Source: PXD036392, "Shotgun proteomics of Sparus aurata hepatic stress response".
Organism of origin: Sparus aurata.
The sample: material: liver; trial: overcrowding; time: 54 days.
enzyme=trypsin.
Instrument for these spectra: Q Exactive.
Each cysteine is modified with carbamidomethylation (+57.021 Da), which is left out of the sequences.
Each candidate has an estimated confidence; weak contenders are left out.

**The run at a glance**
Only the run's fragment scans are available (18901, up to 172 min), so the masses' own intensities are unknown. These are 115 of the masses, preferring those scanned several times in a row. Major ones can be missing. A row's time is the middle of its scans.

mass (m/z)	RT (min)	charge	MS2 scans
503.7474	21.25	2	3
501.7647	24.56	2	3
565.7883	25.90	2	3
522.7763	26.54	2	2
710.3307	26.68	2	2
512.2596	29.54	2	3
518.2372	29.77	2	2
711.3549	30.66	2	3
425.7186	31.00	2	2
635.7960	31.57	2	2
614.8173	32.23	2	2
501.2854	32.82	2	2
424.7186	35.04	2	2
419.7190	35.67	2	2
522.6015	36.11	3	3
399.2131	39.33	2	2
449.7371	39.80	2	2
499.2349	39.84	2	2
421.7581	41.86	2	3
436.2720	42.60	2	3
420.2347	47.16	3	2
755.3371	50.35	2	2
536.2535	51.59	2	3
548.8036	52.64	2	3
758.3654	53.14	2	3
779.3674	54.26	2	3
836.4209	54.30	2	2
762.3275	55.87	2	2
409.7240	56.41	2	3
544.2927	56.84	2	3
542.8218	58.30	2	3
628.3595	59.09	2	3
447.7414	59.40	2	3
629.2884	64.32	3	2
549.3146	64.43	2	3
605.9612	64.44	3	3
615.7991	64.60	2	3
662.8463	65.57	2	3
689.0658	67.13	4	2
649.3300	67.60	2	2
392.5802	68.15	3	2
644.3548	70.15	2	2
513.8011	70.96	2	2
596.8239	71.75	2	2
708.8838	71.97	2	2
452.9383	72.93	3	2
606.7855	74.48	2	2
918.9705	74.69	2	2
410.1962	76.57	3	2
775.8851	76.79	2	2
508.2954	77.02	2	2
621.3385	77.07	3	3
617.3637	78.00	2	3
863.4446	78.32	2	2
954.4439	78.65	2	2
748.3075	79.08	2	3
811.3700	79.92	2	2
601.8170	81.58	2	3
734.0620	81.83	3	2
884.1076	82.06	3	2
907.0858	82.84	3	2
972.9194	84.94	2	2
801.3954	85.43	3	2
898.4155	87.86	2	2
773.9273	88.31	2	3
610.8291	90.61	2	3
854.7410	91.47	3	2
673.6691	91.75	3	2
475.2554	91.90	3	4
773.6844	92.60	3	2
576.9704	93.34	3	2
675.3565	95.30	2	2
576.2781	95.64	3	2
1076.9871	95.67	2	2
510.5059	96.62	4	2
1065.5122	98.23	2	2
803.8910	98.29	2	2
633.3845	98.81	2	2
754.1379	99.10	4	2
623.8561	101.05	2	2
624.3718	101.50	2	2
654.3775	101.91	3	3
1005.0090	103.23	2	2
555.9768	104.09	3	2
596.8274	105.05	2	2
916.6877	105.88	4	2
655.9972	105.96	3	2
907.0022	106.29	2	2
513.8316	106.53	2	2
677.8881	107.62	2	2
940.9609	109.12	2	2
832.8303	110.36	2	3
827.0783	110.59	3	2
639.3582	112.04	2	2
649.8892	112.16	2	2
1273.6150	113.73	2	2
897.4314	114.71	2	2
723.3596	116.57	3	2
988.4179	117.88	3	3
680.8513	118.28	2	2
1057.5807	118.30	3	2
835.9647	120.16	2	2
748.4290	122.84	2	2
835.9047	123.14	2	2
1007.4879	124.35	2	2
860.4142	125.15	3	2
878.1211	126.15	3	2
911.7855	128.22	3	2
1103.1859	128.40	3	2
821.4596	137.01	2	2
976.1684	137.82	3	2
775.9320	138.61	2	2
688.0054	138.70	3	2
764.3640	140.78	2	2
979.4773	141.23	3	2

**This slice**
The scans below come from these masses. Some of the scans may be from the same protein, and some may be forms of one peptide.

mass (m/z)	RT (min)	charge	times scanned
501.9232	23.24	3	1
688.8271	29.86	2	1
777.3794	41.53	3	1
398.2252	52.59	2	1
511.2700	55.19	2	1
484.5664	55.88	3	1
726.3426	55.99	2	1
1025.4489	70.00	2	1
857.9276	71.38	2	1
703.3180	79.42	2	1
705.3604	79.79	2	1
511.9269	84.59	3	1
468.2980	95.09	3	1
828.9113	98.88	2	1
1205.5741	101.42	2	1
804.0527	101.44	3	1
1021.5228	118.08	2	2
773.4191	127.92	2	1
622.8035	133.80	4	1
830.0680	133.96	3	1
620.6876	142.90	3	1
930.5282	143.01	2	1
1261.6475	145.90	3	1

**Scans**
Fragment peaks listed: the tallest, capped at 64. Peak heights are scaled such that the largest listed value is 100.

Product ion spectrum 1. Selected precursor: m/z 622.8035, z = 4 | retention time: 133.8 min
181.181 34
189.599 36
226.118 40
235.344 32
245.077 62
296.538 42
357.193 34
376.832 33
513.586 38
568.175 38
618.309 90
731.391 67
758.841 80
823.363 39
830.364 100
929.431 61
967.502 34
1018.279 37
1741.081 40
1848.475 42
Match: TRDVQDDVHSSFEQLLDELNK - 90%
Annotation: 618.309 = y(5), 731.391 = y(6), 830.364 = b(7), 929.431 = b(8), 758.841 = b(13)++, 357.193 = y(6)-H2O++, 245.077 = internal-DE

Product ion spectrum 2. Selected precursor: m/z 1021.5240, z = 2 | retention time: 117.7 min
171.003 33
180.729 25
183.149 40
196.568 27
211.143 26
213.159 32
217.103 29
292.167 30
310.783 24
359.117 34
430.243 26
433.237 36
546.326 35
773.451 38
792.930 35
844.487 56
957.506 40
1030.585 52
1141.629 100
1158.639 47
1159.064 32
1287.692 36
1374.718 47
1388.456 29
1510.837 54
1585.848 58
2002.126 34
Match: VDENPLSEQSVAQVLQSAK - 99%
Annotation: 433.237 = y(4), 546.326 = y(5), 773.451 = y(7), 844.487 = y(8), 1030.585 = y(10), 1158.639 = y(11), 1287.692 = y(12), 1374.718 = y(13), 792.930 = y(15)++, 1141.629 = y(11)-NH3, 183.149 = internal-PL-CO, 211.143 = internal-PL, 213.159 = internal-VL, 359.117 = internal-DEN

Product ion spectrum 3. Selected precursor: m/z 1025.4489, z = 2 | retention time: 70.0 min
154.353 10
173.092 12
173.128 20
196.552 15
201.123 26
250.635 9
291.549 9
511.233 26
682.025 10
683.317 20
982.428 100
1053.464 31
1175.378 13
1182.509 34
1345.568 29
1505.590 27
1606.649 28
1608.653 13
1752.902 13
Match: SIATATCYEAPSDTACGFK - 99%
Annotation: 511.233 = y(4), 683.317 = y(6), 982.428 = y(9), 1053.464 = y(10), 1182.509 = y(11), 1345.568 = y(12), 1505.590 = y(13), 1606.649 = y(14), 201.123 = b(2), 173.128 = a(2), 173.092 = internal-AT

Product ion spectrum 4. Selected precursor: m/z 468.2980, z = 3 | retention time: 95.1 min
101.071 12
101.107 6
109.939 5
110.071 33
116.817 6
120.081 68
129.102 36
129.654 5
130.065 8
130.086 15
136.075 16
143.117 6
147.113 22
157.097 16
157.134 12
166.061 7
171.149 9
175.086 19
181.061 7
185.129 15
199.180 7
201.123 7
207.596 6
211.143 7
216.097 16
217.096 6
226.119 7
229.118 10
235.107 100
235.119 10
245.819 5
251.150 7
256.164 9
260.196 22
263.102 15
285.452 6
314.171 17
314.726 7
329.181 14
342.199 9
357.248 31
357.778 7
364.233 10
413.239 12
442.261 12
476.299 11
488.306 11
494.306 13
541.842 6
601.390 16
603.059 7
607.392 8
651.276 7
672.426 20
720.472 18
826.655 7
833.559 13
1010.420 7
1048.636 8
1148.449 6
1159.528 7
Match: VGVVSQLLIHPLK - 99%
Annotation: 147.113 = y(1), 260.196 = y(2), 357.248 = y(3), 494.306 = y(4), 607.392 = y(5), 720.472 = y(6), 833.559 = y(7), 1048.636 = y(9), 157.097 = b(2), 256.164 = b(3), 442.261 = b(5), 130.086 = y(1)-NH3, 476.299 = y(4)-H2O, 129.102 = a(2), 329.181 = internal-SQL, 364.233 = internal-LIH, 101.071 = Q immonium, 101.107 = K immonium, 110.071 = H immonium

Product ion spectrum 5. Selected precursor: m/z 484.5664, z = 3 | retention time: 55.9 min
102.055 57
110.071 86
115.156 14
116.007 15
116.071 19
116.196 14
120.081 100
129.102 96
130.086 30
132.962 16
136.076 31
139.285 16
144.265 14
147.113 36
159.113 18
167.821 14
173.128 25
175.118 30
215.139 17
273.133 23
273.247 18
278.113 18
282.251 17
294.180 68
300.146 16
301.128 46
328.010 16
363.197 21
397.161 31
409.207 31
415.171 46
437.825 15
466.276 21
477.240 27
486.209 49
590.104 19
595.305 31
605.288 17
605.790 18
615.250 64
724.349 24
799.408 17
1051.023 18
Match: HYNAELESVDFK - 99%
Annotation: 147.113 = y(1), 294.180 = y(2), 409.207 = y(3), 595.305 = y(5), 724.349 = y(6), 301.128 = b(2), 415.171 = b(3), 486.209 = b(4), 615.250 = b(5), 129.102 = y(1)-H2O, 130.086 = y(1)-NH3, 397.161 = b(3)-H2O, 273.133 = a(2), 278.113 = internal-YN, 102.055 = E immonium, 110.071 = H immonium, 120.081 = F immonium, 136.076 = Y immonium

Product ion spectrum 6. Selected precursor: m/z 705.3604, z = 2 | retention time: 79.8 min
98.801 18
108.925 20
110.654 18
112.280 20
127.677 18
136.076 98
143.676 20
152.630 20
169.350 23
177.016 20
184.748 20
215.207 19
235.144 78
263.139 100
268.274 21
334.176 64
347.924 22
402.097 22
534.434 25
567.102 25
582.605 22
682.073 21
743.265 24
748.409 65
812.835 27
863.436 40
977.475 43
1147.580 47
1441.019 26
Match: VYAVNDGFQGLAR - 90%
Annotation: 748.409 = y(7), 863.436 = y(8), 977.475 = y(9), 1147.580 = y(11), 263.139 = b(2), 334.176 = b(3), 235.144 = a(2), 136.076 = Y immonium

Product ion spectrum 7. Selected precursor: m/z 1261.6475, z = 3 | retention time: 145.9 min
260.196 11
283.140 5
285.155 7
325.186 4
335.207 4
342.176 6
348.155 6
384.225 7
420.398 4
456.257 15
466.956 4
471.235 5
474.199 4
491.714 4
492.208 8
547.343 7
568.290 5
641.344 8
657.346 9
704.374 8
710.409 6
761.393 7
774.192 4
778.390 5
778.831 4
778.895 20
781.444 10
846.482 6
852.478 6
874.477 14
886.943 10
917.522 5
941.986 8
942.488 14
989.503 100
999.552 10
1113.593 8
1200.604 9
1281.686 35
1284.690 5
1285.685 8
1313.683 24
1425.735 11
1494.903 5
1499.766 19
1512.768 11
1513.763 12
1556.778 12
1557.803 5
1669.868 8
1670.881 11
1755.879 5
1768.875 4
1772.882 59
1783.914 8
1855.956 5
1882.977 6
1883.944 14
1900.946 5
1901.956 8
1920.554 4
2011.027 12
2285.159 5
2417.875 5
Match: RALDTFGLDPNLWGINVQPYSGSPANFAAYTSVLK - 99%
Annotation: 260.196 = y(2), 547.343 = y(5), 710.409 = y(6), 781.444 = y(7), 852.478 = y(8), 999.552 = y(9), 1113.593 = y(10), 1281.686 = y(12), 641.344 = y(12)++, 1425.735 = y(14), 1512.768 = y(15), 1772.882 = y(17), 886.943 = y(17)++, 1900.946 = y(18), 456.257 = b(4), 704.374 = b(6), 761.393 = b(7), 874.477 = b(8), 989.503 = b(9), 1200.604 = b(11), 1313.683 = b(12), 657.346 = b(12)++, 1499.766 = b(13), 1556.778 = b(14), 778.895 = b(14)++, 1669.868 = b(15), 1783.914 = b(16), 1882.977 = b(17), 941.986 = b(17)++, 2011.027 = b(18), 846.482 = a(8), 1285.685 = a(12), 283.140 = internal-PAN, 285.155 = internal-GIN, 325.186 = internal-PNL, 342.176 = internal-NVQ, 348.155 = internal-PYS, 384.225 = internal-GINV, 471.235 = internal-NLWG, 492.208 = internal-PYSGS, 568.290 = internal-PNLWG, 942.488 = b(17)++ 13C, 1513.763 = y(15) 13C, 1670.881 = b(15) 13C, 1901.956 = y(18) 13C

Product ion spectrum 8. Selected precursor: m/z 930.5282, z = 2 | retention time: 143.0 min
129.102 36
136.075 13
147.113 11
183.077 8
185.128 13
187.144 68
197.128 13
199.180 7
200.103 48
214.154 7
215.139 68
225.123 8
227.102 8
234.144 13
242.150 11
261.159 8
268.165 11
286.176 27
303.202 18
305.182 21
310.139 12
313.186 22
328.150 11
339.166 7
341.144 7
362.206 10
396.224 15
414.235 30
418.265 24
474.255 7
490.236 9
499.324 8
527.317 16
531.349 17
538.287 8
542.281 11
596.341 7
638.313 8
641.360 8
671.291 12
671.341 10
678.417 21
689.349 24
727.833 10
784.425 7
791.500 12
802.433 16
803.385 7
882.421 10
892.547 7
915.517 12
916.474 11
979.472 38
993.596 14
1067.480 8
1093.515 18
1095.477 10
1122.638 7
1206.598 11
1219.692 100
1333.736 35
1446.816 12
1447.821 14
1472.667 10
Match: TLAQLNPETTLFIIASK - 99%
Annotation: 147.113 = y(1), 234.144 = y(2), 305.182 = y(3), 418.265 = y(4), 531.349 = y(5), 678.417 = y(6), 791.500 = y(7), 892.547 = y(8), 993.596 = y(9), 1122.638 = y(10), 1219.692 = y(11), 1333.736 = y(12), 1446.816 = y(13), 215.139 = b(2), 286.176 = b(3), 414.235 = b(4), 527.317 = b(5), 641.360 = b(6), 129.102 = y(1)-H2O, 197.128 = b(2)-H2O, 268.165 = b(3)-H2O, 396.224 = b(4)-H2O, 187.144 = a(2), 499.324 = a(5), 185.128 = internal-LA, 200.103 = internal-AQ, 214.154 = internal-QL-CO, 227.102 = internal-PE, 242.150 = internal-QL, 261.159 = internal-LF, 310.139 = internal-PET-H2O, 313.186 = internal-LAQ, 328.150 = internal-PET, 341.144 = internal-NPE, 362.206 = internal-TLF, 542.281 = internal-PETTL, 689.349 = internal-PETTLF, 1447.821 = y(13) 13C

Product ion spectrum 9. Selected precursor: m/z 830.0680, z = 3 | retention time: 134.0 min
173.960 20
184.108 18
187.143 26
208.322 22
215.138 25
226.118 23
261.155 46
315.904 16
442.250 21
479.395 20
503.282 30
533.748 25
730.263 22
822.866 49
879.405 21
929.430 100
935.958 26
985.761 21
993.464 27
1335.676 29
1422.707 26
Match: TRDVQDDVHSSFEQLLDELNK - 90%
Annotation: 261.155 = y(2), 503.282 = y(4), 1335.676 = y(11), 1422.707 = y(12), 929.430 = b(8), 533.748 = b(9)++, 822.866 = b(14)++, 879.405 = b(15)++, 935.958 = b(16)++, 993.464 = b(17)++

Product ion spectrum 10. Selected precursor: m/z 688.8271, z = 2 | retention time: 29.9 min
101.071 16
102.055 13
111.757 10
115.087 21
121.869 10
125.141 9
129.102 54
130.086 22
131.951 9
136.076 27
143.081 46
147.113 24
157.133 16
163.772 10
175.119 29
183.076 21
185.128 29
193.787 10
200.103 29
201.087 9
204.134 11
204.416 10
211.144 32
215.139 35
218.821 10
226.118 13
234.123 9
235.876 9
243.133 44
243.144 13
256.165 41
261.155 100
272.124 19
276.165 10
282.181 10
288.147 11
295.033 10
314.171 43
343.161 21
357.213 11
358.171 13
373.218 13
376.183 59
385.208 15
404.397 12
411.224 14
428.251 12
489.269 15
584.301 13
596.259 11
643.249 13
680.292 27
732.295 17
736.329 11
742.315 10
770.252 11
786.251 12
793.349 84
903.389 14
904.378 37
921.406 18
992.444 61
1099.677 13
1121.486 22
Match: AALEAQGSCLN[+0.9840]NK - 98%
Annotation: 147.113 = y(1), 261.155 = y(2), 376.183 = y(3), 489.269 = y(4), 736.329 = y(6), 793.349 = y(7), 921.406 = y(8), 992.444 = y(9), 1121.486 = y(10), 143.081 = b(2), 256.165 = b(3), 385.208 = b(4), 584.301 = b(6), 129.102 = y(1)-H2O, 130.086 = y(1)-NH3, 243.144 = y(2)-H2O, 358.171 = y(3)-H2O, 904.378 = y(8)-NH3, 115.087 = a(2), 357.213 = a(4), 157.133 = internal-AL-CO, 183.076 = internal-EA-H2O, 185.128 = internal-AL, 200.103 = internal-AQ, 201.087 = internal-EA, 215.139 = internal-LE-CO, 243.133 = internal-LE, 314.171 = internal-ALE, 343.161 = internal-LN[+0.9840]N, 101.071 = Q immonium, 102.055 = E immonium

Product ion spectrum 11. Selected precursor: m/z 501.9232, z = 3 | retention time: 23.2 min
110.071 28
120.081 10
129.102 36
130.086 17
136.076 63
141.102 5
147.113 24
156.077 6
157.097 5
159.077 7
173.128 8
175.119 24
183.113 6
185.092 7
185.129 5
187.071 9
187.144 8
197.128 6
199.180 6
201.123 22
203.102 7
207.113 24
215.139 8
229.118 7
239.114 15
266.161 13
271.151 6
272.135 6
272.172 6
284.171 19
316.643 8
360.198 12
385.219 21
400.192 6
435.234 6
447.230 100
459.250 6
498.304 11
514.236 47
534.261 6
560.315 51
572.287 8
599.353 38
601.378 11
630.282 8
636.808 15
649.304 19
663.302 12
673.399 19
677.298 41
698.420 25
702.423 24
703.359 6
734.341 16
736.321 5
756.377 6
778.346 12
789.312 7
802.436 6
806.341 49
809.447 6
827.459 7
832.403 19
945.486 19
Match: NRENYEVTLTHK - 99%
Annotation: 147.113 = y(1), 284.171 = y(2), 385.219 = y(3), 498.304 = y(4), 599.353 = y(5), 698.420 = y(6), 827.459 = y(7), 271.151 = b(2), 400.192 = b(3), 514.236 = b(4), 677.298 = b(5), 806.341 = b(6), 129.102 = y(1)-H2O, 130.086 = y(1)-NH3, 266.161 = y(2)-H2O, 809.447 = y(7)-H2O, 789.312 = b(6)-NH3, 649.304 = a(5), 778.346 = a(6), 110.071 = H immonium, 136.076 = Y immonium

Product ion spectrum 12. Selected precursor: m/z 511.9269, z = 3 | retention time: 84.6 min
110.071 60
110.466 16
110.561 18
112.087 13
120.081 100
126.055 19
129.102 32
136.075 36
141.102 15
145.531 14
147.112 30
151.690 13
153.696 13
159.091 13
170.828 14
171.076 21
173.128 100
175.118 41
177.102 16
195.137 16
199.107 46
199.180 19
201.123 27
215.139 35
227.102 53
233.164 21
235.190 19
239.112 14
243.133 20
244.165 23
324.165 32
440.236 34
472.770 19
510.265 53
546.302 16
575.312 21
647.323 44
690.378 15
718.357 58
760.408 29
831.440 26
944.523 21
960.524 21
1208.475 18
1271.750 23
Match: ESPEFLLAHAYTR - 99%
Annotation: 175.118 = y(1), 510.265 = y(4), 647.323 = y(5), 324.165 = y(5)++, 718.357 = y(6), 831.440 = y(7), 944.523 = y(8), 472.770 = y(8)++, 546.302 = y(9)++, 110.071 = H immonium, 112.087 = R-NH3 immonium, 120.081 = F immonium, 136.075 = Y immonium

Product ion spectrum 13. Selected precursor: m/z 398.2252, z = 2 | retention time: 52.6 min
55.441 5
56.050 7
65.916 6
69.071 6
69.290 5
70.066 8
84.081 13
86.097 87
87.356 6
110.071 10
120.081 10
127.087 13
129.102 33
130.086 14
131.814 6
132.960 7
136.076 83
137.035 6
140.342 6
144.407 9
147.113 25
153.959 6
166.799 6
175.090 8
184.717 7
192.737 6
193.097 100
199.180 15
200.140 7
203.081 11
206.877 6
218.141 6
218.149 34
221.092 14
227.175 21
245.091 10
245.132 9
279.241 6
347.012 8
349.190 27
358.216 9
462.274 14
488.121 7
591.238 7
Match: GYILMAK - 99%
Annotation: 147.113 = y(1), 218.149 = y(2), 349.190 = y(3), 462.274 = y(4), 221.092 = b(2), 129.102 = y(1)-H2O, 130.086 = y(1)-NH3, 200.140 = y(2)-H2O, 203.081 = b(2)-H2O, 193.097 = a(2), 199.180 = internal-IL-CO, 227.175 = internal-IL, 245.132 = internal-LM, 358.216 = internal-ILM, 84.081 = K-NH3 immonium, 86.097 = L/I immonium, 136.076 = Y immonium

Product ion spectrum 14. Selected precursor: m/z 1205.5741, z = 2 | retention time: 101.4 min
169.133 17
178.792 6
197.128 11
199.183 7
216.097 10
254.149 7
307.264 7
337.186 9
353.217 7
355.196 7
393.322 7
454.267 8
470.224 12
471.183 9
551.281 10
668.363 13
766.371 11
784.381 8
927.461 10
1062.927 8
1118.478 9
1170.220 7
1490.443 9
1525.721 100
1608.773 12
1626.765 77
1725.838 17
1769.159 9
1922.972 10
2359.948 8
Match: SQSEGPVVTPSGDIEMQTFSVSK - 90%
Annotation: 668.363 = y(6), 927.461 = y(8), 1525.721 = y(14), 1626.765 = y(15), 1725.838 = y(16), 216.097 = b(2), 784.381 = b(8), 1608.773 = y(15)-H2O, 471.183 = b(5)-H2O, 766.371 = b(8)-H2O, 169.133 = internal-PV-CO, 197.128 = internal-PV, 254.149 = internal-GPV, 353.217 = internal-GPVV, 470.224 = internal-PSGDI

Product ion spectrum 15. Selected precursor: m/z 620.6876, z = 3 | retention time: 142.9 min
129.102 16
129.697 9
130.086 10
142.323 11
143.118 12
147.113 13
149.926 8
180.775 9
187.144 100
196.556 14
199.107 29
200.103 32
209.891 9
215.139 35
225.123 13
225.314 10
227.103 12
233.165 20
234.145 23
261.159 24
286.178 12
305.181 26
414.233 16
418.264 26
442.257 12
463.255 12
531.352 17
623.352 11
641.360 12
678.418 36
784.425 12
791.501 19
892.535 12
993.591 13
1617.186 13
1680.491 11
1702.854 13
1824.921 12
The same neutral mass as scan 8, at another charge and at about the same time. Shared peaks include that scan's y(1), y(2), y(3), y(4), y(5), y(6), y(7) and y(9).
Match: TLAQLNPETTLFIIASK - 99%
Annotation: 147.113 = y(1), 234.145 = y(2), 305.181 = y(3), 418.264 = y(4), 531.352 = y(5), 678.418 = y(6), 791.501 = y(7), 993.591 = y(9), 215.139 = b(2), 286.178 = b(3), 414.233 = b(4), 641.360 = b(6), 129.102 = y(1)-H2O, 130.086 = y(1)-NH3, 623.352 = b(6)-H2O, 187.144 = a(2), 199.107 = internal-PE-CO, 200.103 = internal-AQ, 227.103 = internal-PE, 233.165 = internal-LF-CO, 261.159 = internal-LF, 463.255 = internal-TTLF

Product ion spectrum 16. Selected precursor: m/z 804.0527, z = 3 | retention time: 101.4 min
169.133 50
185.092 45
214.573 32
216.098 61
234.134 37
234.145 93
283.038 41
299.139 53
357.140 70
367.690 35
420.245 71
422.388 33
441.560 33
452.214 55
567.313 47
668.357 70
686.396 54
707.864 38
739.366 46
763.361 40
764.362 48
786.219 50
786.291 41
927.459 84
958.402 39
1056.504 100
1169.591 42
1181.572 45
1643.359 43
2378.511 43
Same neutral mass as scan 14, in a different charge state and at about the same time. The peaks in common include that scan's b(2), y(6) and y(8).
Match: SQSEGPVVTPSGDIEMQTFSVSK - 90%
Annotation: 234.145 = y(2), 420.245 = y(4), 567.313 = y(5), 668.357 = y(6), 927.459 = y(8), 1056.504 = y(9), 1169.591 = y(10), 763.361 = y(14)++, 216.098 = b(2), 357.140 = internal-PSGD

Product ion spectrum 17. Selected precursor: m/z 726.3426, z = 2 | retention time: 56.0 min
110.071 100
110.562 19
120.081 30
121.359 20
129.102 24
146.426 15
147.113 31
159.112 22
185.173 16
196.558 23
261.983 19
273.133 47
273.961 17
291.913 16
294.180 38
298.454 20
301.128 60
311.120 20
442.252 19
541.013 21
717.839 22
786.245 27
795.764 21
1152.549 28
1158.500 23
The same neutral mass as scan 5, in a different charge state and at about the same time. Shared peaks include that scan's b(2), y(1) and y(2).
Match: HYNAELESVDFK - 90%
Annotation: 147.113 = y(1), 294.180 = y(2), 301.128 = b(2), 1158.500 = b(10), 129.102 = y(1)-H2O, 273.133 = a(2), 717.839 = precursor-NH3++, 110.071 = H immonium, 120.081 = F immonium

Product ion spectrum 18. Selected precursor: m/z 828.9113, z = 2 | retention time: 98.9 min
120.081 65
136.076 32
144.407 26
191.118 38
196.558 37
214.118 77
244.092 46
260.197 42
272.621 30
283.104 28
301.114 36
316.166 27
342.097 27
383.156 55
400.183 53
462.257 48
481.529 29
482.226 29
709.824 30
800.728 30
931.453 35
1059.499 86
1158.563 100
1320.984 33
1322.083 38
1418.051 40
Match: VNEGVVEFASYSDLK - 90%
Annotation: 260.197 = y(2), 462.257 = y(4), 1059.499 = y(9), 1158.563 = y(10), 214.118 = b(2), 400.183 = b(4), 383.156 = b(4)-NH3, 482.226 = b(5)-NH3, 244.092 = internal-NE, 283.104 = internal-NEG-H2O, 301.114 = internal-NEG, 120.081 = F immonium, 136.076 = Y immonium

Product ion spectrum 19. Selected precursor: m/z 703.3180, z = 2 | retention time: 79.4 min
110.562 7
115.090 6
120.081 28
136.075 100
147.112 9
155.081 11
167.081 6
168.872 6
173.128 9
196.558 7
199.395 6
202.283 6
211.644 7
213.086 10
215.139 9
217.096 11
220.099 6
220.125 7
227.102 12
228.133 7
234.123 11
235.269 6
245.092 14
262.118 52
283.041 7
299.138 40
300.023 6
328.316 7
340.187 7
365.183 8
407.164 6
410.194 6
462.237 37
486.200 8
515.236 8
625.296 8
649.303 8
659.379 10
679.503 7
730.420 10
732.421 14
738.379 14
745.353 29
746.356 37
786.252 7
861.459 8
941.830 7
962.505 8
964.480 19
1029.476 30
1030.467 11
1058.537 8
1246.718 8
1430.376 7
Match: YYDPELYPSMK - 99%
Annotation: 147.112 = y(1), 365.183 = y(3), 462.237 = y(4), 625.296 = y(5), 738.379 = y(6), 964.480 = y(8), 299.138 = a(2), 340.187 = internal-PEL, 136.075 = Y immonium

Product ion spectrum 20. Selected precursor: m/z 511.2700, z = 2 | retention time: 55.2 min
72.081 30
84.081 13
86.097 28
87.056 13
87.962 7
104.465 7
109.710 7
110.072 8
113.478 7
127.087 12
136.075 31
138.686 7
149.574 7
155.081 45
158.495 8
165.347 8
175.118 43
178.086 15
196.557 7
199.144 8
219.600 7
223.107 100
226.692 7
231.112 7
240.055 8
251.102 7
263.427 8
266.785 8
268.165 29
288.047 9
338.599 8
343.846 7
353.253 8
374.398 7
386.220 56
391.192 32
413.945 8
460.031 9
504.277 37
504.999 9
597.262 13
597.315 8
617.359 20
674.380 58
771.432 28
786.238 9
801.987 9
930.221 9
Match: SYPGLITDR - 99%
Annotation: 175.118 = y(1), 391.192 = y(3), 504.277 = y(4), 617.359 = y(5), 674.380 = y(6), 771.432 = y(7), 386.220 = y(7)++, 251.102 = b(2), 223.107 = a(2), 127.087 = internal-PG-CO, 155.081 = internal-PG, 268.165 = internal-PGL, 86.097 = L/I immonium, 136.075 = Y immonium

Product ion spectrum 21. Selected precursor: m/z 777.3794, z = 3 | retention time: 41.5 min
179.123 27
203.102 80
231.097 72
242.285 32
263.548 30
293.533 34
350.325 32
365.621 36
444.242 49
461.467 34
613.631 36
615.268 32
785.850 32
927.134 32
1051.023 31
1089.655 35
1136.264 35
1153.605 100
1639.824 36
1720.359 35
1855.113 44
Match: TEEGESSVETKPISPVSEAPEK - 60%
Annotation: 444.242 = y(4), 1153.605 = y(11), 231.097 = b(2), 203.102 = a(2)

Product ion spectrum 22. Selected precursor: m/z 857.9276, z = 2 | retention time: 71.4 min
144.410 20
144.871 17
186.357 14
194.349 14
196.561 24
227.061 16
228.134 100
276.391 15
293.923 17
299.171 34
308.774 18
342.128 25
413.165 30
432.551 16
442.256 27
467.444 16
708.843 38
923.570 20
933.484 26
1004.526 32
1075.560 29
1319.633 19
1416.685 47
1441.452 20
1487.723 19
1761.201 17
Match: VQAPDEAAETLNLSEK - 90%
Annotation: 933.484 = y(8), 1004.526 = y(9), 1075.560 = y(10), 1319.633 = y(12), 1416.685 = y(13), 708.843 = y(13)++, 1487.723 = y(14), 228.134 = b(2), 299.171 = b(3), 342.128 = internal-PDE, 413.165 = internal-APDE

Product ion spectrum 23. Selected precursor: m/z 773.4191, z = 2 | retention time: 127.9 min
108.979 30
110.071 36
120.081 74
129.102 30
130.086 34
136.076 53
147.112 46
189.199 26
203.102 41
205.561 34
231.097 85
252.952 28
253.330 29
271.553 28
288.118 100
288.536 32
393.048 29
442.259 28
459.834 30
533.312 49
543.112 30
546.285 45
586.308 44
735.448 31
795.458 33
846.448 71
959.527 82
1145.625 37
Match: TEGLSVLNQAMAAIK - 99%
Annotation: 147.112 = y(1), 533.312 = y(5), 846.448 = y(8), 959.527 = y(9), 1145.625 = y(11), 231.097 = b(2), 288.118 = b(3), 129.102 = y(1)-H2O, 130.086 = y(1)-NH3, 203.102 = a(2)

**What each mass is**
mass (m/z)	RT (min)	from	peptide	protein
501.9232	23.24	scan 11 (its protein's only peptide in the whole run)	NRENYEVTLTHK	ociad1 (rests on one peptide)
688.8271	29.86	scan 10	AALEAQGSCLN[+0.9840]NK	SHMT2
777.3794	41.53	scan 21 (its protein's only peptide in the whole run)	TEEGESSVETKPISPVSEAPEK (uncertain)	KIAA0513 (A0A671XXW1), if the peptide is right (rests on one peptide)
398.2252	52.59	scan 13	GYILMAK	CTSL
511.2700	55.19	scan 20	SYPGLITDR	trypsin (A0A671WIX1)
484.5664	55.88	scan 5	HYNAELESVDFK	Serpin B6 (A0A671Z2S5)
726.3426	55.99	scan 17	HYNAELESVDFK	Serpin B6 (A0A671Z2S5)
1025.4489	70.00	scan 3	SIATATCYEAPSDTACGFK	trypsin (A0A671UCY9)
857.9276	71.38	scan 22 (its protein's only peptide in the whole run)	VQAPDEAAETLNLSEK	SPART (rests on one peptide)
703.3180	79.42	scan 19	YYDPELYPSMK	COPZ2
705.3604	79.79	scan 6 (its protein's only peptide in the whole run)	VYAVNDGFQGLAR	PFKL (rests on one peptide)
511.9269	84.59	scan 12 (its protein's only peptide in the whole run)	ESPEFLLAHAYTR	HMOX1 (rests on one peptide)
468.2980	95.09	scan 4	VGVVSQLLIHPLK	marc1
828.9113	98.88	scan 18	VNEGVVEFASYSDLK	SRSF5
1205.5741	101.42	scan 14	SQSEGPVVTPSGDIEMQTFSVSK	SLC4A1
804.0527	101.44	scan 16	SQSEGPVVTPSGDIEMQTFSVSK	SLC4A1
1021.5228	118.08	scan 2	VDENPLSEQSVAQVLQSAK	COPZ2
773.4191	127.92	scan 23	TEGLSVLNQAMAAIK	EIF2S1
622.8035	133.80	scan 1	TRDVQDDVHSSFEQLLDELNK	Serpin B6 (A0A671Z2S5)
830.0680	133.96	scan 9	TRDVQDDVHSSFEQLLDELNK	Serpin B6 (A0A671Z2S5)
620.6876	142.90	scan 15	TLAQLNPETTLFIIASK	GPI
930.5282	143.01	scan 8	TLAQLNPETTLFIIASK	GPI
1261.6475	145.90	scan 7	RALDTFGLDPNLWGINVQPYSGSPANFAAYTSVLK	SHMT2

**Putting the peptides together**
- Scans 1, 5, 9 and 17: 2 peptides of Serpin B6 (LOC115569725, A0A671Z2S5). These scans cover residues 99-119 and 151-162 of its 424 residues.
- Scans 2 and 19: 2 peptides of Coatomer subunit zeta (COPZ2, A0A671TZQ7). These scans cover residues 30-40 and 151-169 of its 178 residues.
- Scans 7 and 10: 2 peptides of Serine hydroxymethyltransferase (SHMT2, A0A671VP96). These scans cover residues 130-142 and 169-203 of its 550 residues.